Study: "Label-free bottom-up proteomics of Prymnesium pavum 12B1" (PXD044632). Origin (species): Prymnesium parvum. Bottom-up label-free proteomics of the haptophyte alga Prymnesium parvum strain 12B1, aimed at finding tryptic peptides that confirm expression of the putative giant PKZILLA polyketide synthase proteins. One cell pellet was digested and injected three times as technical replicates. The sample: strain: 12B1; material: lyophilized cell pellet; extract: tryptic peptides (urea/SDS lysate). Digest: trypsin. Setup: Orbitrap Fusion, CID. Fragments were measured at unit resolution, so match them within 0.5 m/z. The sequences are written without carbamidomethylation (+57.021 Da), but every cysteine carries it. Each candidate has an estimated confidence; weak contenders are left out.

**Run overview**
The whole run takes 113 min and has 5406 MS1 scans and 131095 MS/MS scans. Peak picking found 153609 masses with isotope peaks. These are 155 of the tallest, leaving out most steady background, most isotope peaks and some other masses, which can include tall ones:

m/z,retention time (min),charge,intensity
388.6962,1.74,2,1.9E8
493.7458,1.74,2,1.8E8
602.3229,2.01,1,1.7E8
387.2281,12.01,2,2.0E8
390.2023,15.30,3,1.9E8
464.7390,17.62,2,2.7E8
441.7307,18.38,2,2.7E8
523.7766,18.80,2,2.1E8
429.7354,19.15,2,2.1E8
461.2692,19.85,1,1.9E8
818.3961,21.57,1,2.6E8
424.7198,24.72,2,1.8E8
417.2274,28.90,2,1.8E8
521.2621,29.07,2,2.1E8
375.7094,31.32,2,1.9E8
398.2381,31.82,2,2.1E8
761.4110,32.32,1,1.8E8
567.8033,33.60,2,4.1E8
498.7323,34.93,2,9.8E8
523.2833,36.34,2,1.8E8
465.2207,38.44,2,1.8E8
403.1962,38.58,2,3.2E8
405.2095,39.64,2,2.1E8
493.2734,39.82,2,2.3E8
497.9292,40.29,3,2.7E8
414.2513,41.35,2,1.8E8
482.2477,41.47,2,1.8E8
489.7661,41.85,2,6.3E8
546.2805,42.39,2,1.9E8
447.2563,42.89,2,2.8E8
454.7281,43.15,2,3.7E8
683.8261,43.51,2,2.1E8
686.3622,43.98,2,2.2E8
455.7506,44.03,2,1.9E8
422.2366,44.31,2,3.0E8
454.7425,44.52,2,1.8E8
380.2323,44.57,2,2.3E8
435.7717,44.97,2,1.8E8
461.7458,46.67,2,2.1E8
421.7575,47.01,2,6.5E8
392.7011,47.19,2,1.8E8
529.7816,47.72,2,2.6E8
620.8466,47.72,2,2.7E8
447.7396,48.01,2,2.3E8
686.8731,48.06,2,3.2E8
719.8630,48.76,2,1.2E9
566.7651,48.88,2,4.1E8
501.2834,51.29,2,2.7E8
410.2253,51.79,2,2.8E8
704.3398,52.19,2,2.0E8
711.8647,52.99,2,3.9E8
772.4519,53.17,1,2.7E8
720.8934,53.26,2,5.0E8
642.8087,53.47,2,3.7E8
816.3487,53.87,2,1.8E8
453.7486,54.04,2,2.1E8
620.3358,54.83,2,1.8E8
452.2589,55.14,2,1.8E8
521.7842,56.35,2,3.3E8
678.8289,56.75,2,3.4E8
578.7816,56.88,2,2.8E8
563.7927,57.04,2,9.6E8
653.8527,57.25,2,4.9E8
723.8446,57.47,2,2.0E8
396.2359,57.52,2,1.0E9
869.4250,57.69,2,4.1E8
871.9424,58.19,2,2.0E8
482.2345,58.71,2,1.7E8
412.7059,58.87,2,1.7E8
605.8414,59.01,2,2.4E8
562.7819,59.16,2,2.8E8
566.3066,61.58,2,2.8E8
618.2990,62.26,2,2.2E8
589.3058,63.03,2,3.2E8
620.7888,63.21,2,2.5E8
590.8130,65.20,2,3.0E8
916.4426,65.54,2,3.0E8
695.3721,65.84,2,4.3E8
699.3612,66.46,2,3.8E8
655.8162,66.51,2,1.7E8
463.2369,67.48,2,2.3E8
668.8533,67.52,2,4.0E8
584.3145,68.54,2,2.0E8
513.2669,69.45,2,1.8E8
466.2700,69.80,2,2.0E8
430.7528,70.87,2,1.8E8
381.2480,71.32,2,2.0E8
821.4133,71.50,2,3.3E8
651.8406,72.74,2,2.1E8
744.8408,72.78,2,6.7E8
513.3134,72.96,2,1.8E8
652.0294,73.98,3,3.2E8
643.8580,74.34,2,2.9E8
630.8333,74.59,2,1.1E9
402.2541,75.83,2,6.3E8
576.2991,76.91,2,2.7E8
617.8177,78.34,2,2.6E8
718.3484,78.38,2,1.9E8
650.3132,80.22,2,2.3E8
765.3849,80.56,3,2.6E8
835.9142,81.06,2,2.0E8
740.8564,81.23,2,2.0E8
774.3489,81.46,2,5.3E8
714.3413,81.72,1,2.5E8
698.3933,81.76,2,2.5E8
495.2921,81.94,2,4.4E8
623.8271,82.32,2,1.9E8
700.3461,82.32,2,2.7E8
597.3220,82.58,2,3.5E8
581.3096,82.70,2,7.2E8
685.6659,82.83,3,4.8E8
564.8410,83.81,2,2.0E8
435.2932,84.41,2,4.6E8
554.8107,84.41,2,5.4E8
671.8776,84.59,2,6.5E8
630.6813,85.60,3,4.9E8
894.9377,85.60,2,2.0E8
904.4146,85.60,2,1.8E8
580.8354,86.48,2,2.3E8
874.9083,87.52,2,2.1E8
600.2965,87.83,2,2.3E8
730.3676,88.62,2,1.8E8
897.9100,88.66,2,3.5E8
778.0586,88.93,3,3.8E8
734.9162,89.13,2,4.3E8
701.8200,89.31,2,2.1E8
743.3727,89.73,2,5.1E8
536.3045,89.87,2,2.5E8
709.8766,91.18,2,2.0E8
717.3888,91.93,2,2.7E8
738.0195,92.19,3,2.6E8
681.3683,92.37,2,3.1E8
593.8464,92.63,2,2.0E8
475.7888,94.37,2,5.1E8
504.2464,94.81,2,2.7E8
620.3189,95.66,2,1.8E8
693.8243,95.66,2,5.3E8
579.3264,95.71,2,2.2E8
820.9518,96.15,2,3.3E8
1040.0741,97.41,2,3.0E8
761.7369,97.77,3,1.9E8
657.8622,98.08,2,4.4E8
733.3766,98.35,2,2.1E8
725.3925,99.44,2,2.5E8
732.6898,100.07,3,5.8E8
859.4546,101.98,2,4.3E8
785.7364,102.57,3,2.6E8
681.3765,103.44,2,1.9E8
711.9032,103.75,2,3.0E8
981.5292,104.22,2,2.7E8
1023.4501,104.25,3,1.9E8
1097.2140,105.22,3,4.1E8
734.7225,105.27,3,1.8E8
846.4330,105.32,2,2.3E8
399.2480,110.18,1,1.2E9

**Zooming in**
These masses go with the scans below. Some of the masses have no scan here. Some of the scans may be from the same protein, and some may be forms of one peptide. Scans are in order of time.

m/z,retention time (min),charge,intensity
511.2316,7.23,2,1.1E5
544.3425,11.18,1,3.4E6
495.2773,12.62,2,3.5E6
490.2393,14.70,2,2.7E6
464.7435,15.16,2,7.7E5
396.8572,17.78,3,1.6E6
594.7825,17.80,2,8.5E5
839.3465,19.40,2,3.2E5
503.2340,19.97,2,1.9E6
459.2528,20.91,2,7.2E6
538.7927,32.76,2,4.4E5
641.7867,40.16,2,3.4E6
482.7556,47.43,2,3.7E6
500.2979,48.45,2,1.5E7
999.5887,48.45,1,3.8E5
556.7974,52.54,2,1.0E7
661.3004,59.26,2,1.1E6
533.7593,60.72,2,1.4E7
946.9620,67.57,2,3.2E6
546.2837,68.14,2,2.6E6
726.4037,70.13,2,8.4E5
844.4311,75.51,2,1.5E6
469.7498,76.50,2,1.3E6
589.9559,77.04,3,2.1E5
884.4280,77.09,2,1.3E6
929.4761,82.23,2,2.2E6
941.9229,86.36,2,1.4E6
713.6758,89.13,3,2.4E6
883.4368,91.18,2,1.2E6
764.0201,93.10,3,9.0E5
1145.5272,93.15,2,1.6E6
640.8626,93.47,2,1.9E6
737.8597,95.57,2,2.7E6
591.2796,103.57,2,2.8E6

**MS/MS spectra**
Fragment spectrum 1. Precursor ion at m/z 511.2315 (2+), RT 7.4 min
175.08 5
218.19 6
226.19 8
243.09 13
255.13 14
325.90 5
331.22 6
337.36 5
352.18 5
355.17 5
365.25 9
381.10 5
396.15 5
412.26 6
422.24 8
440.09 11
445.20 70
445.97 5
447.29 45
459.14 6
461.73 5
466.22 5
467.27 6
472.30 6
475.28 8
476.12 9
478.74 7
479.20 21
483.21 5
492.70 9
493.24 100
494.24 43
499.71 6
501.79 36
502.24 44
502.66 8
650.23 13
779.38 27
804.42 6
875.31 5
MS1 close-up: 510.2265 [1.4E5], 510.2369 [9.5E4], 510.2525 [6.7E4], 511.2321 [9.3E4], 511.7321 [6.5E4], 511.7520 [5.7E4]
Peak assignments:
* 218.19 = y2 +AK
* 365.25 = y3 +M(+15.99)
* 494.24 = y4 +E
* 650.23 = y6 +GV
* 325.90 = y6^2
* 779.38 = y7 +E
* 243.09 = b2 +NQ
* 804.42 = b7
* 875.31 = b8 +A
* 445.20 = y8-18^2
* 226.19 = b2-17
* 355.17 = b3-17
* 412.26 = b4-17
* 502.24 = parent-18^2
Sequence: NQEGVEM(+15.99)AK [99%]

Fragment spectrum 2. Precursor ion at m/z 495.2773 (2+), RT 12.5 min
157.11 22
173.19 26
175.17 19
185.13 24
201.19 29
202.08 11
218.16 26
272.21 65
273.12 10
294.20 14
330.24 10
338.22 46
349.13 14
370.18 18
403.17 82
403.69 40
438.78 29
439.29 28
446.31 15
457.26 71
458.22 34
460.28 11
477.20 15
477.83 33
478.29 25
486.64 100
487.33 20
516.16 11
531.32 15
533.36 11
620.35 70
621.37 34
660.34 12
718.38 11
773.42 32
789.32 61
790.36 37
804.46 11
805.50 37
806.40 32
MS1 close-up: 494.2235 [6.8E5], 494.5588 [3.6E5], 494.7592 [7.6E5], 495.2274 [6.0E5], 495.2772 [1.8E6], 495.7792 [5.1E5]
Peak assignments:
* 175.17 = y1 +R
* 272.21 = y2 +P
* 457.26 = y4 +GK
* 620.35 = y5 +Y
* 805.50 = y7 +GQ
* 403.17 = y7^2
* 438.78 = y8^2 +A
* 185.13 = b2 +LA
* 370.18 = b4 +GQ
* 533.36 = b5 +Y
* 718.38 = b7 +GK
* 516.16 = b5-17
* 157.11 = a2 or y1-18
* 486.64 = parent-18^2
* 621.37 = y5+i
Sequence: LAGQYGKPR [99%]

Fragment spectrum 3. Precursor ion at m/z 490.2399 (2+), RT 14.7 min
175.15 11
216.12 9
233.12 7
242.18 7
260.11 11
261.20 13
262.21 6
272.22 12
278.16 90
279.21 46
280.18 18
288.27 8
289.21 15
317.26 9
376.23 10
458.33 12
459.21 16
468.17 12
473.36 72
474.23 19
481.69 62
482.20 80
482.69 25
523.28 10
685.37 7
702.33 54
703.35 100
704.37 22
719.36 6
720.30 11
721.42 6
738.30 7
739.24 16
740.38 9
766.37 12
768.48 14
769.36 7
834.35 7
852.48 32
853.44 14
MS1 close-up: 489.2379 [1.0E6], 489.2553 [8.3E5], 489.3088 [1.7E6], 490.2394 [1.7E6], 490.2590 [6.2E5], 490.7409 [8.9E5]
Peak assignments:
* 278.16 = y2 +MK
* 738.30 = y6
* 242.18 = b2 +KL
* 458.33 = b4 +TD
* 702.33 = b6 +ED
* 260.11 = y2-18
* 261.20 = y2-17
* 376.23 = y3-17
* 720.30 = y6-18
* 834.35 = y7-17
* 685.37 = b6-17
* 481.69 = parent-18^2
* 482.20 = parent-17^2
Sequence: KLTDEDMK [90%]

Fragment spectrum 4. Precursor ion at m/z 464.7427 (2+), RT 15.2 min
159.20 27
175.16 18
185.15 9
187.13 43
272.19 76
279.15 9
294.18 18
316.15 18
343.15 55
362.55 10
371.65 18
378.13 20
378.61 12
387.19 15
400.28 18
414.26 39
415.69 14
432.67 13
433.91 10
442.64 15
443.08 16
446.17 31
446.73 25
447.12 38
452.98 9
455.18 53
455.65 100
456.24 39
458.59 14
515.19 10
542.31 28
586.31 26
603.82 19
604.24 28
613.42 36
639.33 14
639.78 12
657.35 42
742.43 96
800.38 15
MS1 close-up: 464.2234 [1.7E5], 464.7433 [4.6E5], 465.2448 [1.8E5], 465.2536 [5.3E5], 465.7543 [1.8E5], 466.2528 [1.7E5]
Peak assignments:
* 175.16 = y1 +R
* 272.19 = y2 +P
* 343.15 = y3 +A
* 414.26 = y4 +A
* 542.31 = y5 +Q
* 613.42 = y6 +A
* 742.43 = y7 +E
* 371.65 = y7^2
* 187.13 = b2 +SV
* 316.15 = b3 +E
* 387.19 = b4 +A
* 515.19 = b5 +Q
* 586.31 = b6 +A
* 657.35 = b7 +A
* 639.33 = b7-18
* 159.20 = a2
* 455.65 = parent-18^2
Sequence: SVEAQAAPR [99%]

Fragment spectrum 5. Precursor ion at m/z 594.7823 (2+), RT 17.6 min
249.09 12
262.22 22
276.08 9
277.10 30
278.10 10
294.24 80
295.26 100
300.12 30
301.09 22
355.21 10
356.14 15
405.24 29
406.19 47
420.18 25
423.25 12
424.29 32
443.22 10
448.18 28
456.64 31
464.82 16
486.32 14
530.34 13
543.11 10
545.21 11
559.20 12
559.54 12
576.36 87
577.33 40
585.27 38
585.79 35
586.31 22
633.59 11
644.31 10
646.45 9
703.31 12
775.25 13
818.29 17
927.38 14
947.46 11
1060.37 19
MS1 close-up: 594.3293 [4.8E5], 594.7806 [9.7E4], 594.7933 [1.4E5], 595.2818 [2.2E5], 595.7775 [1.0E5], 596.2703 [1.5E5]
Peak assignments:
* 262.22 = y2 +SR
* 448.18 = y4 +AD
* 545.21 = y5 +P
* 775.25 = y7 +ET
* 456.64 = y8^2 +H
* 277.10 = b2 +YI
* 543.11 = b4 +HE
* 644.31 = b5 +T
* 927.38 = b8 +PAD
* 249.09 = a2
* 585.79 = parent-18^2
Sequence: YIHETPADSR [99%]

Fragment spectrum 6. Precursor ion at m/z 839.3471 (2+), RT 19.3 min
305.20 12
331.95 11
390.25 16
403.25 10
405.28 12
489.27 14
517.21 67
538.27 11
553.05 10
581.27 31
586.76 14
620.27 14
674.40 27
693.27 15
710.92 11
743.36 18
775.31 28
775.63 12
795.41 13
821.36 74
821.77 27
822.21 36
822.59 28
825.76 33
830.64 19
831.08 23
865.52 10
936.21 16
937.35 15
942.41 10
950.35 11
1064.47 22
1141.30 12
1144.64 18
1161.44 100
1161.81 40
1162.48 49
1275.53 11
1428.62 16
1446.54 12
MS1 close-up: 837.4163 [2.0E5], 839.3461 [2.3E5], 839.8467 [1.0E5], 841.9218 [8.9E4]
Peak assignments:
* 390.25 = y4
* 620.27 = y6 +TE
* 821.36 = y8 +NS
* 1064.47 = y10 +QD
* 1161.44 = y11 +P
* 581.27 = y11^2
* 1275.53 = y12 +N
* 403.25 = b4
* 517.21 = b5 +N
* 1446.54 = b14
* 1428.62 = b14-18
* 489.27 = a5
* 830.64 = parent-18^2
Sequence: DTDANPQDNSTEGTGR [99%]

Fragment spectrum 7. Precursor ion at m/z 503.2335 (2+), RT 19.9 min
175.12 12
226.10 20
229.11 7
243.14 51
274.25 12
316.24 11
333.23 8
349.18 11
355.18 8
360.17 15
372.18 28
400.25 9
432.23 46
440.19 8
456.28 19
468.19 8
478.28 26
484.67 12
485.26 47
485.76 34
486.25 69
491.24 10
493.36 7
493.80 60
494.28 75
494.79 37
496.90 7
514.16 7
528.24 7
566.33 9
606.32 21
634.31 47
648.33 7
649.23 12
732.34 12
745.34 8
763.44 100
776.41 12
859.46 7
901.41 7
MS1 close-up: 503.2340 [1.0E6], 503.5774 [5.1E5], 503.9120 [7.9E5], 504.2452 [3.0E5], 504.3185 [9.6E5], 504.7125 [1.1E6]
Against scan 1, the neutral mass is about 16.00 Da lighter. Recurring here: that scan's b2. Moved by the same mass: scan 1's b8 to 859.46, y3 to 349.18, y4 to 478.28, y6 to 634.31, y7 to 763.44.
Peak assignments:
* 349.18 = y3 +MAK
* 478.28 = y4 +E
* 634.31 = y6 +GV
* 763.44 = y7 +E
* 243.14 = b2 +NQ
* 372.18 = b3 +E
* 528.24 = b5 +GV
* 859.46 = b8 +EMA
* 745.34 = y7-18
* 226.10 = b2-17
* 355.18 = b3-17
* 494.28 = parent-18^2
Sequence: NQEGVEMAK [99%]

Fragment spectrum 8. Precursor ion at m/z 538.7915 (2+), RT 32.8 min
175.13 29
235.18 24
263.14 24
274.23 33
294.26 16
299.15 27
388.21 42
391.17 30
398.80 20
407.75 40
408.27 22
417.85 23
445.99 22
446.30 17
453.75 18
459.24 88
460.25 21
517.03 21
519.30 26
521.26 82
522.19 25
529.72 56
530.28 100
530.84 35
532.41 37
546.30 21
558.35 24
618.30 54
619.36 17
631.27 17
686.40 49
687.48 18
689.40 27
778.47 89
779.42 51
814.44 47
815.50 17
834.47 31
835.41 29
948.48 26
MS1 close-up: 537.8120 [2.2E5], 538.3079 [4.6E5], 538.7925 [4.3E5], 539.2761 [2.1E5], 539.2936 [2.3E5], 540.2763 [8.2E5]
Peak assignments:
* 175.13 = y1 +R
* 274.23 = y2 +V
* 388.21 = y3 +N
* 459.24 = y4 +A
* 558.35 = y5 +V
* 686.40 = y6 +Q
* 814.44 = y7 +Q
* 407.75 = y7^2
* 263.14 = b2 +VY
* 391.17 = b3 +Q
* 519.30 = b4 +Q
* 618.30 = b5 +V
* 689.40 = b6 +A
* 235.18 = a2
* 530.28 = parent-18^2
* 460.25 = y4+i
* 619.36 = b5+i
* 687.48 = y6+i
* 815.50 = y7+i
Sequence: VYQQVANVR [99%]

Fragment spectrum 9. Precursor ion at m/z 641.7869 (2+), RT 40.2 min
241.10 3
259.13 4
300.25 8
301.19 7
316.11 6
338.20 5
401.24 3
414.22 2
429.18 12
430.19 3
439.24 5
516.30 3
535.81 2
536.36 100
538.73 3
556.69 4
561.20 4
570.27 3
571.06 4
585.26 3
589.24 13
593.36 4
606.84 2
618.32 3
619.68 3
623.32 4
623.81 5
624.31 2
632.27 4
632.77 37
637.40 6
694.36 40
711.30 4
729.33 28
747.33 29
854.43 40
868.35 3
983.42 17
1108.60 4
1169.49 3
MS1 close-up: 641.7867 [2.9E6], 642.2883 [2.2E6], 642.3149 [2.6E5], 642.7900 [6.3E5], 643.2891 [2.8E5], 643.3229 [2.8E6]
Peak assignments:
* 338.20 = y2 +YR
* 439.24 = y3 +T
* 536.36 = y4 +P
* 637.40 = y5 +T
* 694.36 = y6 +G
* 854.43 = y7 +C
* 983.42 = y8 +E
* 556.69 = y9^2 +E
* 1169.49 = y10 +G
* 585.26 = y10^2
* 300.25 = b3 +LGE
* 429.18 = b4 +E
* 589.24 = b5 +C
* 747.33 = b7 +GT
* 1108.60 = b10 +PTY
* 729.33 = b7-18
* 401.24 = a4
* 561.20 = a5
* 618.32 = a6
* 632.77 = parent-18^2
* 430.19 = b4+i
Sequence: LGEECGTPTYR [99%]

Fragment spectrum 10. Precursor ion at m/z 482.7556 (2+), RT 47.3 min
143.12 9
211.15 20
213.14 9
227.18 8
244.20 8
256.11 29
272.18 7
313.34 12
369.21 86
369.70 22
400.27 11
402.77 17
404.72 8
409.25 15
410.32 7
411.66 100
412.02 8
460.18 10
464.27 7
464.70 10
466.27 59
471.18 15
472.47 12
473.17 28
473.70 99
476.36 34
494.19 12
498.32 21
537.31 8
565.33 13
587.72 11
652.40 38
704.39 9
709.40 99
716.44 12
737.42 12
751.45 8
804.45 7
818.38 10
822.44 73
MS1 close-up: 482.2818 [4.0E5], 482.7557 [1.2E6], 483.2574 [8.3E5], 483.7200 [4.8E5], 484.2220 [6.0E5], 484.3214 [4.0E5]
Peak assignments:
* 494.19 = y4
* 565.33 = y5 +A
* 652.40 = y6 +S
* 709.40 = y7 +G
* 822.44 = y8 +L
* 411.66 = y8^2
* 143.12 = b2 +AA
* 256.11 = b3 +L
* 313.34 = b4 +G
* 400.27 = b5 +S
* 471.18 = b6 +A
* 818.38 = b9 +FAE
* 804.45 = y8-18
* 402.77 = y8-18^2
* 473.70 = parent-18^2
Sequence: AALGSAFAEK [99%]

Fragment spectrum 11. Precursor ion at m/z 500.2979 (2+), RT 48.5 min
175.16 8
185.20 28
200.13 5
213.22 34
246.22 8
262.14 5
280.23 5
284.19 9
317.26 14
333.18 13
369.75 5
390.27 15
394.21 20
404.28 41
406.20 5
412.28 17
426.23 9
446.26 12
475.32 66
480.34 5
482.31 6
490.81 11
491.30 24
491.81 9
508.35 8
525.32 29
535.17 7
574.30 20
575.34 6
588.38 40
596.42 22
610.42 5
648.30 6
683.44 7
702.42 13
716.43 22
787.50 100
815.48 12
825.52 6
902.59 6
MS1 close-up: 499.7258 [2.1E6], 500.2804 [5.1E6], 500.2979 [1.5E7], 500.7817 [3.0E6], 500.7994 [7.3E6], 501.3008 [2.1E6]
Peak assignments:
* 175.16 = y1 +R
* 246.22 = y2 +A
* 317.26 = y3 +A
* 404.28 = y4 +S
* 475.32 = y5 +A
* 588.38 = y6 +L
* 716.43 = y7 +Q
* 787.50 = y8 +A
* 213.22 = b2 +LV
* 284.19 = b3 +A
* 412.28 = b4 +Q
* 525.32 = b5 +L
* 596.42 = b6 +A
* 683.44 = b7 +S
* 825.52 = b9 +AA
* 508.35 = b5-17
* 185.20 = a2
* 394.21 = b4-18 or y8^2
* 491.30 = parent-18^2
Sequence: LVAQLASAAR [99%]

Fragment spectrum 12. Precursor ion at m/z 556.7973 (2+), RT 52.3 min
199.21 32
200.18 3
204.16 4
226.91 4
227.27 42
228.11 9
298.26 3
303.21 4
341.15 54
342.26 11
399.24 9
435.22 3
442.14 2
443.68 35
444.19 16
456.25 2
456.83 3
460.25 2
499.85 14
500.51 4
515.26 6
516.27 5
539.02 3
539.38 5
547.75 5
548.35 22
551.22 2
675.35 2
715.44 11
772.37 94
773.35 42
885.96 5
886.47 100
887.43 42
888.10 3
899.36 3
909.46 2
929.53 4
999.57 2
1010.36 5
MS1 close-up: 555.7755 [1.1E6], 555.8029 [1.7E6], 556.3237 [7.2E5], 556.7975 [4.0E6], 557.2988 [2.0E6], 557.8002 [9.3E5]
Peak assignments:
* 204.16 = y2 +GK
* 675.35 = y6
* 772.37 = y7 +P
* 886.47 = y8 +N
* 443.68 = y8^2
* 999.57 = y9 +L
* 500.51 = y9^2
* 227.27 = b2 +IL
* 341.15 = b3 +N
* 909.46 = b8
* 199.21 = a2
* 547.75 = parent-18^2
* 773.35 = y7+i
* 887.43 = y8+i
Sequence: ILNPDNIEGK [99%]

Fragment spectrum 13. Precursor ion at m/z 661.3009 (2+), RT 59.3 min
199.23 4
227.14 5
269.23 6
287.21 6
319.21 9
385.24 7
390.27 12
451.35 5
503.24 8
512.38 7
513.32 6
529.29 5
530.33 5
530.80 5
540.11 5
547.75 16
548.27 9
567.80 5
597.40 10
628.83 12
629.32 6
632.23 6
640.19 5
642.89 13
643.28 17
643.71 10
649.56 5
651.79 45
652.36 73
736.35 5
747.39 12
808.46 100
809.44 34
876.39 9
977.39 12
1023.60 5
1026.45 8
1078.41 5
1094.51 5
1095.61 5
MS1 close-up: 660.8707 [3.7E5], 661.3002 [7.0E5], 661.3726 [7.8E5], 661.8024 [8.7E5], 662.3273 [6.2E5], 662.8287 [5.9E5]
Peak assignments:
* 319.21 = y3 +SGR
* 390.27 = y4 +A
* 503.24 = y5 +L
* 632.23 = y6 +E
* 747.39 = y7 +D
* 876.39 = y8 +E
* 977.39 = y9 +T
* 1078.41 = y10 +T
* 530.80 = y10-18^2
* 652.36 = parent-18^2
Sequence: WGTTEDELASGR [99%]

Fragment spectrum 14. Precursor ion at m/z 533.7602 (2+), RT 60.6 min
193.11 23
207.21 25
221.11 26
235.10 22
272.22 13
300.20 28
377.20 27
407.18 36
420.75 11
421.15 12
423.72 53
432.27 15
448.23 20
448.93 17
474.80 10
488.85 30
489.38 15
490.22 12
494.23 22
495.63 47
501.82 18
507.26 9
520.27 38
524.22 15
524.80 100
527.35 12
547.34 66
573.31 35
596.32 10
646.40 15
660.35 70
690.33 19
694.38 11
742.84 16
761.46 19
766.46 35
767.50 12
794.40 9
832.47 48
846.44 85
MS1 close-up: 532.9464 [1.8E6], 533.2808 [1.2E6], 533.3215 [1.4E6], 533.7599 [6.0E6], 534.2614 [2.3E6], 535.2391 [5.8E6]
Peak assignments: -
Sequence: unknown

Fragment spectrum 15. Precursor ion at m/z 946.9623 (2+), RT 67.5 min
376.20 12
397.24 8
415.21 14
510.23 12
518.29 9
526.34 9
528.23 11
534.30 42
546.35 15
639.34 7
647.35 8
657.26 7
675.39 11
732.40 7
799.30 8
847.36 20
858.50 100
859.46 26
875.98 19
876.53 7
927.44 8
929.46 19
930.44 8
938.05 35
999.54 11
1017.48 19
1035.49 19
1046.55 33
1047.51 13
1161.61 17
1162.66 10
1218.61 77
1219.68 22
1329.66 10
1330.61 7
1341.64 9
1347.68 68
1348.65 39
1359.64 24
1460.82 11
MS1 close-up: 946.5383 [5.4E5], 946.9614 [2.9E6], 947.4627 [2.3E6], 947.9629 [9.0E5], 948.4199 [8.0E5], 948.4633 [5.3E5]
Peak assignments:
* 376.20 = y3 +TQK
* 534.30 = y5 +SA
* 647.35 = y6 +L
* 858.50 = y8 +PN
* 1046.55 = y10 +TS
* 1161.61 = y11 +D
* 1218.61 = y12 +G
* 1347.68 = y13 +E
* 1460.82 = y14 +I
* 546.35 = b5
* 675.39 = b6 +E
* 732.40 = b7 +G
* 847.36 = b8 +D
* 1035.49 = b10 +TS
* 1359.64 = b13 +PNL
* 927.44 = y9-18
* 1329.66 = y13-18
* 415.21 = b4-18
* 528.23 = b5-18
* 657.26 = b6-18
* 1017.48 = b10-18
* 1341.64 = b13-18
* 518.29 = a5
* 938.05 = parent-18^2
* 859.46 = y8+i
* 1047.51 = y10+i
* 1162.66 = y11+i
* 1219.68 = y12+i
* 1348.65 = y13+i
Sequence: LMSTIEGDTSPNLSATQK [99%]

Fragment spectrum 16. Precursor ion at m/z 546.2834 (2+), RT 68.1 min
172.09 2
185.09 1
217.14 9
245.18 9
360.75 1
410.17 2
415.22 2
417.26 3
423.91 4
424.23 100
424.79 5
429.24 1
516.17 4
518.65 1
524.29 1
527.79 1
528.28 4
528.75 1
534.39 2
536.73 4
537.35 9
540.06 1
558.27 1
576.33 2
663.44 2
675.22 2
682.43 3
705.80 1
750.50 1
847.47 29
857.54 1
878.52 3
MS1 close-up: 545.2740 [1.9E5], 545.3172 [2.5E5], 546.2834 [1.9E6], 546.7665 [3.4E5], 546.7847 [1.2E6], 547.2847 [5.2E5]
Peak assignments:
* 417.26 = y3 +NQR
* 847.47 = y7
* 424.23 = y7^2
* 245.18 = b2 +ML
* 429.24 = b4 +PS
* 576.33 = b5 +F
* 217.14 = a2
* 537.35 = parent-18^2
Sequence: MLPSFVNQR [99%]

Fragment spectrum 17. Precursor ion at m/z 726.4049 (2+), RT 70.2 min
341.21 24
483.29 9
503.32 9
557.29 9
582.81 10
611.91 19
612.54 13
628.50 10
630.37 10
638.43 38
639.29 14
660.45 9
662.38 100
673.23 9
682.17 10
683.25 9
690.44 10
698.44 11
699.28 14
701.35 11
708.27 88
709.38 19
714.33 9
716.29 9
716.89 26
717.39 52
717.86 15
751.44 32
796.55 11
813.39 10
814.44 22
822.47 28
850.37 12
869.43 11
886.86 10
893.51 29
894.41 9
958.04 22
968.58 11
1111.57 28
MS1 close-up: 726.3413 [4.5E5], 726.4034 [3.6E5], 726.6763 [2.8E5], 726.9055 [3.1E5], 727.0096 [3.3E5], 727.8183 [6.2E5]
Peak assignments:
* 341.21 = y3 +PPK
* 638.43 = y6 +PAE
* 751.44 = y7 +L
* 822.47 = y8 +A
* 893.51 = y9 +A
* 630.37 = b7
* 701.35 = b8 +A
* 814.44 = b9 +L
* 1111.57 = b12 +PAE
* 717.39 = parent-18^2
* 639.29 = y6+i
* 894.41 = y9+i
Sequence: TTAATLAALPAEPPK [90%]

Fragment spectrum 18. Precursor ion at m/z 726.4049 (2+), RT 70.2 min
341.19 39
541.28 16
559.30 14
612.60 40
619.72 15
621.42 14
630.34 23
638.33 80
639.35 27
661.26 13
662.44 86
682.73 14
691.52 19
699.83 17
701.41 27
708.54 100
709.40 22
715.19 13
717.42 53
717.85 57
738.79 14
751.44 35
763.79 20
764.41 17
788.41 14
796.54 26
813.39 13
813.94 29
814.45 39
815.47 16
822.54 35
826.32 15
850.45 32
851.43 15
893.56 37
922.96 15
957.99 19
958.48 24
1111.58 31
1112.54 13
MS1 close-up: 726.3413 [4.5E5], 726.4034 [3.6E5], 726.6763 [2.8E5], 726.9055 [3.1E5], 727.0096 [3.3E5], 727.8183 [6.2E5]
Same precursor as scan 17 and at about the same time. The peaks in common include that scan's b8, b9, b12, y3, y6, y7, y8 and y9.
Peak assignments:
* 341.19 = y3 +PPK
* 638.33 = y6 +PAE
* 751.44 = y7 +L
* 822.54 = y8 +A
* 893.56 = y9 +A
* 559.30 = b6
* 630.34 = b7 +A
* 701.41 = b8 +A
* 814.45 = b9 +L
* 1111.58 = b12 +PAE
* 621.42 = y6-17
* 796.54 = b9-18
* 541.28 = y5 or b6-18
* 717.85 = parent-18^2
* 639.35 = y6+i
* 815.47 = b9+i
* 1112.54 = b12+i
Sequence: TTAATLAALPAEPPK [90%]

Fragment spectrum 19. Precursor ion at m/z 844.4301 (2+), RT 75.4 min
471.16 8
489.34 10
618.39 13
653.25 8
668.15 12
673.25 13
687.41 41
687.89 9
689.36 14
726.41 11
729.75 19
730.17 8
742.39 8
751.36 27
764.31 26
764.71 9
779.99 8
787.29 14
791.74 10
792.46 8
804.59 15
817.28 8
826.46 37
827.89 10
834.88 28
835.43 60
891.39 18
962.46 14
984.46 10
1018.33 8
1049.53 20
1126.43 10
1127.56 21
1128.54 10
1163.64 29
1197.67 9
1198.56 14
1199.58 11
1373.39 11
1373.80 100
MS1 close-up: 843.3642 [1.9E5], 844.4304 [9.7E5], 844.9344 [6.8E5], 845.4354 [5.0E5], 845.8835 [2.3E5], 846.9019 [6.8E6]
Peak assignments:
* 489.34 = y5
* 618.39 = y6 +E
* 804.59 = y7 +W
* 891.39 = y8 +S
* 962.46 = y9 +A
* 1049.53 = y10 +S
* 1163.64 = y11 +N
* 1373.80 = y13 +PL
* 687.41 = y13^2
* 751.36 = y14^2 +Q
* 726.41 = b7
* 835.43 = parent-18^2
Sequence: VSQPLNSASWEVTAAK [99%]

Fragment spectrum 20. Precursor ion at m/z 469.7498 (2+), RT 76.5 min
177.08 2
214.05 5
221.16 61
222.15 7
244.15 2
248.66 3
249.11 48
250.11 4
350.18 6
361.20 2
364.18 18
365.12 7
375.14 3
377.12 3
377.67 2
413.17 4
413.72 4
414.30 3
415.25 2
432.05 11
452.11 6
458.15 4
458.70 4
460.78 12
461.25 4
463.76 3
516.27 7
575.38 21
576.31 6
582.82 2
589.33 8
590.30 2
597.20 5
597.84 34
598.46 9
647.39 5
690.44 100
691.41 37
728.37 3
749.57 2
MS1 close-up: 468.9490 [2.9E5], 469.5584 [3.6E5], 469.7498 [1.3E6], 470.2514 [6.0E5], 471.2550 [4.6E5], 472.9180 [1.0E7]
Peak assignments:
* 575.38 = y5
* 690.44 = y6 +D
* 249.11 = b2 +TF
* 364.18 = b3 +D
* 221.16 = a2
* 460.78 = parent-18^2
* 576.31 = y5+i
* 691.41 = y6+i
Sequence: TFDPIFAK [95%]

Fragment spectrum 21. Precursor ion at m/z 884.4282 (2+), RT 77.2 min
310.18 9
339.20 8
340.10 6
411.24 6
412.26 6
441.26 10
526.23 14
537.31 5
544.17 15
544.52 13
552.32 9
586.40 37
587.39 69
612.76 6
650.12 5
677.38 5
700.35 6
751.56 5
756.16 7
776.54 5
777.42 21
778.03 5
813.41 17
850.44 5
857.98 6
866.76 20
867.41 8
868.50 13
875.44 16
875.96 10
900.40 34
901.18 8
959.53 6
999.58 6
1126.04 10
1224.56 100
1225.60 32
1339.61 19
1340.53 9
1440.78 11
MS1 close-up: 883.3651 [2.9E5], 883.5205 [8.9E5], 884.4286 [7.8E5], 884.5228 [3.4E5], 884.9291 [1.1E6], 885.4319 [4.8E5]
Peak assignments:
* 552.32 = y5
* 813.41 = y8 +GGF
* 900.40 = y9 +S
* 999.58 = y10 +V
* 1224.56 = y12 +PQ
* 612.76 = y12^2
* 1339.61 = y13 +D
* 1440.78 = y14 +T
* 777.42 = y15^2 +I
* 544.17 = b5
* 868.50 = b8 +PQV
* 310.18 = b3-18
* 411.24 = b4-18
* 412.26 = b4-17
* 526.23 = b5-18
* 751.56 = b7-18
* 850.44 = b8-18
* 875.44 = parent-18^2
* 1225.60 = y12+i
* 1340.53 = y13+i
Sequence: LTITDPQVSGGFSSACK [99%]

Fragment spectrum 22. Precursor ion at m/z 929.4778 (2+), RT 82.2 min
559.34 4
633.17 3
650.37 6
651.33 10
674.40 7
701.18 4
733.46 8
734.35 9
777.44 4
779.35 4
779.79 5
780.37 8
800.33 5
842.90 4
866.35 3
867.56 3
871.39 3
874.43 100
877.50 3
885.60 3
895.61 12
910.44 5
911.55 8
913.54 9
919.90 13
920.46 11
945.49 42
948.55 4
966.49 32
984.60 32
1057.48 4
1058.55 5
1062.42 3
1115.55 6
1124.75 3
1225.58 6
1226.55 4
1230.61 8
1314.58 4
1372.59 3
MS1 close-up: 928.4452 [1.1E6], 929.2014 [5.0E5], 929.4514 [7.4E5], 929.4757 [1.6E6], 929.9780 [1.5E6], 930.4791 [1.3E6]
Peak assignments:
* 777.44 = y7
* 874.43 = y8 +P
* 945.49 = y9 +A
* 1058.55 = y10 +L
* 1115.55 = y11 +G
* 1230.61 = y12 +D
* 651.33 = y13^2 +A
* 800.33 = b9
* 913.54 = b10 +L
* 984.60 = b11 +A
* 1225.58 = b14 +PGS
* 895.61 = b10-18
* 966.49 = b11-18
* 885.60 = a10
* 920.46 = parent-18^2
* 1226.55 = b14+i
Sequence: VTLAATADGLAPGSEDTLR [90%]

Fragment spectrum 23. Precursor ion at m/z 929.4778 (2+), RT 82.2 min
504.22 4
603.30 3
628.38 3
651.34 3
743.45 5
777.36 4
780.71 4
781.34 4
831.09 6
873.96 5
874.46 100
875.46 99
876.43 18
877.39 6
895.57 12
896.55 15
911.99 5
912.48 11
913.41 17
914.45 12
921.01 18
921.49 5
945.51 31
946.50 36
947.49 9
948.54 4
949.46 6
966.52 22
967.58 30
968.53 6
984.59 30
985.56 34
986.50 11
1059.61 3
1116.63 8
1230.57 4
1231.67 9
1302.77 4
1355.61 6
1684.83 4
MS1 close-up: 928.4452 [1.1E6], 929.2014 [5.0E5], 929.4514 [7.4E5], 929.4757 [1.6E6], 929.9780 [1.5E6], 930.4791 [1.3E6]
Same precursor as scan 22 and at about the same time. Recurring here: that scan's b10, b11, y7, y8, y9, y12 and y13^2.
Peak assignments:
* 504.22 = y4
* 777.36 = y7 +GSE
* 874.46 = y8 +P
* 945.51 = y9 +A
* 1230.57 = y12 +DGL
* 651.34 = y13^2 +A
* 628.38 = b7
* 743.45 = b8 +D
* 913.41 = b10 +GL
* 984.59 = b11 +A
* 895.57 = b10-18
* 966.52 = b11-18
* 914.45 = b10+i
Sequence: VTLAATADGLAPGSEDTLR [90%]

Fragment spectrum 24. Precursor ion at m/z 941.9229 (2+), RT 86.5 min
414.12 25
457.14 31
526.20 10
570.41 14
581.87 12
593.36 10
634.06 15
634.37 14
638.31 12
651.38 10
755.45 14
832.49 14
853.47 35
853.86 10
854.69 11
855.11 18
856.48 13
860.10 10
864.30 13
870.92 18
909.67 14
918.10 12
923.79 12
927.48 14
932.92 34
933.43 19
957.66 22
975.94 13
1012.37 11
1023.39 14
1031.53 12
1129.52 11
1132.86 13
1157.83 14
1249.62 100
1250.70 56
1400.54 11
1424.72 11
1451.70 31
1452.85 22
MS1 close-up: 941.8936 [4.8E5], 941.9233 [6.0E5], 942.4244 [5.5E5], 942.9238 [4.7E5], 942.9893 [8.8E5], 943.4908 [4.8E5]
Peak assignments:
* 853.47 = y6
* 1023.39 = y8 +GL
* 1249.62 = y10 +PE
* 1451.70 = y12 +SD
* 855.11 = y15^2 +ASV
* 634.06 = b7
* 414.12 = b5-18
* 1012.37 = b11-18
* 932.92 = parent-18^2
* 1250.70 = y10+i
* 1452.85 = y12+i
Sequence: SSASVSDPEGLCFEEIR [90%]

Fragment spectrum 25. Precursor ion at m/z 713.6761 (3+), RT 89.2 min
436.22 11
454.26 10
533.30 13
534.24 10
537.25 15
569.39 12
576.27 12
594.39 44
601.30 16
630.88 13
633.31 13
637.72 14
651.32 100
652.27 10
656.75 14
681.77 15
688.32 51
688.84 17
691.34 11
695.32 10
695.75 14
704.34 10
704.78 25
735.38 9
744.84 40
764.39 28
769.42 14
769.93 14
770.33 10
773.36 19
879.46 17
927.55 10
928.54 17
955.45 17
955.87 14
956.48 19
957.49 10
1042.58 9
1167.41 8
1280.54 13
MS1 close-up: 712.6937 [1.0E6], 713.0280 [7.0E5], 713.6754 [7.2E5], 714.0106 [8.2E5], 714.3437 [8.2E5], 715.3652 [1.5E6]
Peak assignments:
* 436.22 = y3 +NFR
* 537.25 = y4 +T
* 594.39 = y5 +G
* 651.32 = y6 +G
* 764.39 = y7 +L
* 879.46 = y8 +D
* 630.88 = b12^2
* 688.32 = b13^2 +D
* 744.84 = b14^2 +L
* 773.36 = b15^2 +G
* 576.27 = y5-18
* 633.31 = y6-18
* 601.30 = a7
* 652.27 = y6+i
Sequence: VTGNEAGHFYALDLGGTNFR [90%]

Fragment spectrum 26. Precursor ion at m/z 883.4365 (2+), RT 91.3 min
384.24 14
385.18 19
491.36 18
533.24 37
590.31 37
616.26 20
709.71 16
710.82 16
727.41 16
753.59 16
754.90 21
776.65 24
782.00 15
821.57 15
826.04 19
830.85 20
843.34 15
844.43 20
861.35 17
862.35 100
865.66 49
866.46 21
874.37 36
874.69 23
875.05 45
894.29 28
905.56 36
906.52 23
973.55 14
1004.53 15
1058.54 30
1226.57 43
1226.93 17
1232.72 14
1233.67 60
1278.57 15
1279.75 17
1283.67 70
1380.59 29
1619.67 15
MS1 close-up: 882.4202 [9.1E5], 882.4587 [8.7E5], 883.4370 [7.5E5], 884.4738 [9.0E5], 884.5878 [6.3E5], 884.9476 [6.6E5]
Peak assignments:
* 590.31 = y6
* 776.65 = y7 +W
* 905.56 = y8 +E
* 1004.53 = y9 +V
* 1233.67 = y11 +DN
* 1380.59 = y12 +F
* 533.24 = b5
* 861.35 = b8 +DNV
* 1619.67 = b15
* 843.34 = b8-18
* 844.43 = b8-17
* 973.55 = b9-17
* 874.37 = parent-18^2
* 906.52 = y8+i
Sequence: VSQAFDNVEWSATALK [90%]

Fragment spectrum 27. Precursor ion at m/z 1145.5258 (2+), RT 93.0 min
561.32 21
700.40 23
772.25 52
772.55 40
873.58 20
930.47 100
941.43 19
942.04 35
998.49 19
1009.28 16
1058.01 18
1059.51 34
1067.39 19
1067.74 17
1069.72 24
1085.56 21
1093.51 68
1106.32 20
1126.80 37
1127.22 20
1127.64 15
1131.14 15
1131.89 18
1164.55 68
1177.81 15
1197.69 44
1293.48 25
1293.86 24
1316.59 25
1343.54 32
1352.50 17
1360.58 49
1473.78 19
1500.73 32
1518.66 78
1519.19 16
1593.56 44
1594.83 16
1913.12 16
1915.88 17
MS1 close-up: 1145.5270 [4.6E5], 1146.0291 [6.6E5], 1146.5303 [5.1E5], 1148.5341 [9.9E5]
Peak assignments:
* 561.32 = y5
* 772.25 = y7 +PN
* 873.58 = y8 +T
* 930.47 = y9 +G
* 1093.51 = y10 +Y
* 1164.55 = y11 +A
* 1293.48 = y12 +E
* 1593.56 = y15 +DNA
* 1126.80 = b11
* 1197.69 = b12 +A
* 1360.58 = b13 +Y
* 1518.66 = b15 +GT
* 1915.88 = b19
* 1343.54 = b13-17
* 1500.73 = b15-18
Sequence: DAGINLIDNAEAYGTPNGEAER [90%]

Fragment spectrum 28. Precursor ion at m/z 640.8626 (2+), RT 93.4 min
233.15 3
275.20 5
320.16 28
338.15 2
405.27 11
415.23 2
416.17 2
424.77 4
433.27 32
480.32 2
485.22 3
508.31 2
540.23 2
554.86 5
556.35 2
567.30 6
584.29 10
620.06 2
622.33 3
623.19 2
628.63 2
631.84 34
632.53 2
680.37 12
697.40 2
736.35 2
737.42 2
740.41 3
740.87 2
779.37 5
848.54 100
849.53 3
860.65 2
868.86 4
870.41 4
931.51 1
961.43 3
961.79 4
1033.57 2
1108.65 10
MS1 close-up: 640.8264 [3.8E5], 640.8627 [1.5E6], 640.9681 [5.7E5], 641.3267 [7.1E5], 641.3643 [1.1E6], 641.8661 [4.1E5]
Peak assignments:
* 508.31 = y4
* 680.37 = y6 +AT
* 848.54 = y8 +PA
* 424.77 = y8^2
* 1108.65 = y10 +FI
* 554.86 = y10^2
* 320.16 = b3 +TAF
* 433.27 = b4 +I
* 415.23 = b4-18
* 584.29 = b6-17
* 405.27 = a4
* 631.84 = parent-18^2
* 849.53 = y8+i
Sequence: TAFIPAATITFK [90%]

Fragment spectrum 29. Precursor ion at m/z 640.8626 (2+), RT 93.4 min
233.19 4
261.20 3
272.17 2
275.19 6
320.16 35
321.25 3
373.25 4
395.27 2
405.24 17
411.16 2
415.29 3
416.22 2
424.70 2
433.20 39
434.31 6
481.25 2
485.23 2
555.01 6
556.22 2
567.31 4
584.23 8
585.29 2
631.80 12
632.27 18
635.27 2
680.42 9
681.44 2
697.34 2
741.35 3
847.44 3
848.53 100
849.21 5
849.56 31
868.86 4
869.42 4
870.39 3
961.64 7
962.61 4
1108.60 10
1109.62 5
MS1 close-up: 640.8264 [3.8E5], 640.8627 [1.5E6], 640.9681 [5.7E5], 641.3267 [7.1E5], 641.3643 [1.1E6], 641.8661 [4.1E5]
The same precursor as scan 28 and at about the same time. Recurring here: that scan's b3, b4, y6, y8, y8^2, y10 and y10^2.
Peak assignments:
* 395.27 = y3 +TFK
* 680.42 = y6 +ATI
* 848.53 = y8 +PA
* 424.70 = y8^2
* 961.64 = y9 +I
* 481.25 = y9^2
* 1108.60 = y10 +F
* 555.01 = y10^2
* 320.16 = b3 +TAF
* 433.20 = b4 +I
* 415.29 = b4-18
* 405.24 = a4
* 631.80 = parent-18^2
* 434.31 = b4+i
* 681.44 = y6+i
* 962.61 = y9+i
* 1109.62 = y10+i
Sequence: TAFIPAATITFK [90%]

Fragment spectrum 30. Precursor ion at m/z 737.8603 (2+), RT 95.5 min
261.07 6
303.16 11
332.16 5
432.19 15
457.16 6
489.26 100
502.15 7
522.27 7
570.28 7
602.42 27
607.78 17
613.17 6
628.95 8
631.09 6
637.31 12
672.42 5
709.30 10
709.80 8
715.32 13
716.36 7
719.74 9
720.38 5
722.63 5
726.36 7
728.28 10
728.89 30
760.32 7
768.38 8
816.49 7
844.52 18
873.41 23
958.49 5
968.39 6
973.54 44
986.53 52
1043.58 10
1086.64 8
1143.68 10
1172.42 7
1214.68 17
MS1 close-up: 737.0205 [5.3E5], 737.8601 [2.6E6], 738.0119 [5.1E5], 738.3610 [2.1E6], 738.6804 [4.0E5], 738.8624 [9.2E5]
Peak assignments:
* 303.16 = y2 +QR
* 432.19 = y3 +E
* 489.26 = y4 +G
* 602.42 = y5 +L
* 715.32 = y6 +L
* 844.52 = y7 +E
* 973.54 = y8 +E
* 1086.64 = y9 +L
* 1143.68 = y10 +G
* 1214.68 = y11 +A
* 607.78 = y11^2
* 672.42 = y12^2 +E
* 261.07 = b2 +ME
* 332.16 = b3 +A
* 502.15 = b5 +GL
* 760.32 = b7 +EE
* 873.41 = b8 +L
* 986.53 = b9 +L
* 1043.58 = b10 +G
* 613.17 = b6-18
* 968.39 = b9-18
* 958.49 = a9
* 728.89 = parent-18^2
* 716.36 = y6+i
Sequence: MEAGLEELLGEQR [99%]

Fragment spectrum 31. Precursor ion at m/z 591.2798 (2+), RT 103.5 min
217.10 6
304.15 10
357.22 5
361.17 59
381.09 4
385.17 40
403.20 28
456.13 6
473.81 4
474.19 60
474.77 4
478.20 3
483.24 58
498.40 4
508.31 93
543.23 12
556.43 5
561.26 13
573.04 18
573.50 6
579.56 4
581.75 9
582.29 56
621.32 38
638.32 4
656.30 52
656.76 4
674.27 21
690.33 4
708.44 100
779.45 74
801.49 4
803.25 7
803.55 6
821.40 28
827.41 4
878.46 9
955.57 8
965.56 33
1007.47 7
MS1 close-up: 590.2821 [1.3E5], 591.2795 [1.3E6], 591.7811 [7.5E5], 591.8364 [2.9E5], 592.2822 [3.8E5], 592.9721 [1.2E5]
Peak assignments:
* 304.15 = y2 +ER
* 361.17 = y3 +G
* 508.31 = y4 +F
* 621.32 = y5 +I
* 708.44 = y6 +S
* 779.45 = y7 +A
* 965.56 = y8 +W
* 483.24 = y8^2
* 217.10 = b2 +DT
* 403.20 = b3 +W
* 474.19 = b4 +A
* 561.26 = b5 +S
* 674.27 = b6 +I
* 821.40 = b7 +F
* 878.46 = b8 +G
* 1007.47 = b9 +E
* 690.33 = y6-18
* 385.17 = b3-18
* 456.13 = b4-18
* 543.23 = b5-18
* 656.30 = b6-18
* 803.25 = b7-18
* 582.29 = parent-18^2
Sequence: DTWASIFGER [99%]

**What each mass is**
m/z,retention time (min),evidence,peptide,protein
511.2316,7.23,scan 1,NQEGVEM(+15.99)AK,NADP-dependent oxidoreductase domain-containing protein (A0AB34J3Y8)
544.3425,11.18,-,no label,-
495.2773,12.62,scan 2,LAGQYGKPR,Phospho-2-dehydro-3-deoxyheptonate aldolase (A0AB34K1K0)
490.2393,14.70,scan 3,KLTDEDMK,NADP-dependent oxidoreductase domain-containing protein (A0AB34J3Y8)
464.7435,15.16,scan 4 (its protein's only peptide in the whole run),SVEAQAAPR,Plastid lipid-associated protein/fibrillin conserved domain-containing protein (A0AB34IWV8) (rests on one peptide)
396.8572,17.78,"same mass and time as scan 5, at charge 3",YIHETPADSR,NADP-dependent oxidoreductase domain-containing protein (A0AB34J3Y8)
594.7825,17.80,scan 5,YIHETPADSR,NADP-dependent oxidoreductase domain-containing protein (A0AB34J3Y8)
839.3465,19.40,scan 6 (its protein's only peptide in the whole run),DTDANPQDNSTEGTGR,CMP/dCMP-type deaminase domain-containing protein (A0AB34K1A4) (rests on one peptide)
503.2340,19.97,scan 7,NQEGVEMAK,NADP-dependent oxidoreductase domain-containing protein (A0AB34J3Y8)
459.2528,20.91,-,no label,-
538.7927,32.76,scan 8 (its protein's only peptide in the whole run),VYQQVANVR,FH2 domain-containing protein (A0AB34KB04) (rests on one peptide)
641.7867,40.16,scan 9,LGEECGTPTYR,Amino acid transporter transmembrane domain-containing protein (A0AB34JEG8)
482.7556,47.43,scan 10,AALGSAFAEK,Phosphotransferase (A0AB34JZI5)
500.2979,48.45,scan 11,LVAQLASAAR,Phospho-2-dehydro-3-deoxyheptonate aldolase (A0AB34K1K0)
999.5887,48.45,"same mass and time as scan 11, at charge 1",LVAQLASAAR,Phospho-2-dehydro-3-deoxyheptonate aldolase (A0AB34K1K0)
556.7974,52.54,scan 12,ILNPDNIEGK,Phospho-2-dehydro-3-deoxyheptonate aldolase (A0AB34K1K0)
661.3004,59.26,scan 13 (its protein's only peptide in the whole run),WGTTEDELASGR,Amine oxidase domain-containing protein (A0AB34K8K3) (rests on one peptide)
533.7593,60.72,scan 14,no label,-
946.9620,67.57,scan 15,LMSTIEGDTSPNLSATQK,Phosphotransferase (A0AB34JZI5)
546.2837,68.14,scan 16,MLPSFVNQR,Phosphotransferase (A0AB34JZI5)
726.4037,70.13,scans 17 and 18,TTAATLAALPAEPPK,Amino acid transporter transmembrane domain-containing protein (A0AB34JEG8)
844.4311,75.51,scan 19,VSQPLNSASWEVTAAK,Cilia- and flagella-associated protein 43 (A0AB34JDP8)
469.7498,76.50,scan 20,TFDPIFAK,Cilia- and flagella-associated protein 43 (A0AB34JDP8)
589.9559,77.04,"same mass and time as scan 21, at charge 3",LTITDPQVSGGFSSACK,Phosphotransferase (A0AB34JZI5)
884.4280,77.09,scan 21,LTITDPQVSGGFSSACK,Phosphotransferase (A0AB34JZI5)
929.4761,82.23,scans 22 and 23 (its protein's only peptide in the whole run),VTLAATADGLAPGSEDTLR,3-deoxy-7-phosphoheptulonate synthase (A0AB34J583) (rests on one peptide)
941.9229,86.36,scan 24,SSASVSDPEGLCFEEIR,Cilia- and flagella-associated protein 43 (A0AB34JDP8)
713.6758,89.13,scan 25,VTGNEAGHFYALDLGGTNFR,Phosphotransferase (A0AB34JZI5)
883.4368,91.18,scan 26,VSQAFDNVEWSATALK,Cilia- and flagella-associated protein 43 (A0AB34JDP8)
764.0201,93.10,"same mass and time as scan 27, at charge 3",DAGINLIDNAEAYGTPNGEAER,NADP-dependent oxidoreductase domain-containing protein (A0AB34J3Y8)
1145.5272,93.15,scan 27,DAGINLIDNAEAYGTPNGEAER,NADP-dependent oxidoreductase domain-containing protein (A0AB34J3Y8)
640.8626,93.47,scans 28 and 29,TAFIPAATITFK,Amino acid transporter transmembrane domain-containing protein (A0AB34JEG8)
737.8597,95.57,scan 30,MEAGLEELLGEQR,Phosphotransferase (A0AB34JZI5)
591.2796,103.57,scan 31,DTWASIFGER,Amino acid transporter transmembrane domain-containing protein (A0AB34JEG8)

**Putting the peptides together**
- Scans 1, 3, 5, 7 and 27: 4 peptides of NADP-dependent oxidoreductase domain-containing protein (AB1Y20_005318, A0AB34J3Y8). These scans cover residues 71-79, 87-108, 273-282 and 361-368 of its 396 residues.
- Scans 2, 11 and 12: 3 peptides of Phospho-2-dehydro-3-deoxyheptonate aldolase (AB1Y20_015825, A0AB34K1K0). These scans cover residues 60-69, 120-128 and 300-309 of its 442 residues.
- Scans 9, 17, 18, 28, 29 and 31: 4 peptides of Amino acid transporter transmembrane domain-containing protein (AB1Y20_023714, A0AB34JEG8). These scans cover residues 50-64 and 125-157 of its 492 residues.
- Scans 10, 15, 16, 21, 25 and 30: 6 peptides of Phosphotransferase (AB1Y20_009144, A0AB34JZI5). These scans cover residues 105-133, 345-371, 378-395 and 465-477 of its 504 residues.
- Scans 19, 20, 24 and 26: 4 peptides of Cilia- and flagella-associated protein 43 (AB1Y20_023015, A0AB34JDP8). These scans cover residues 298-313, 653-660, 723-738 and 763-779 of its 954 residues.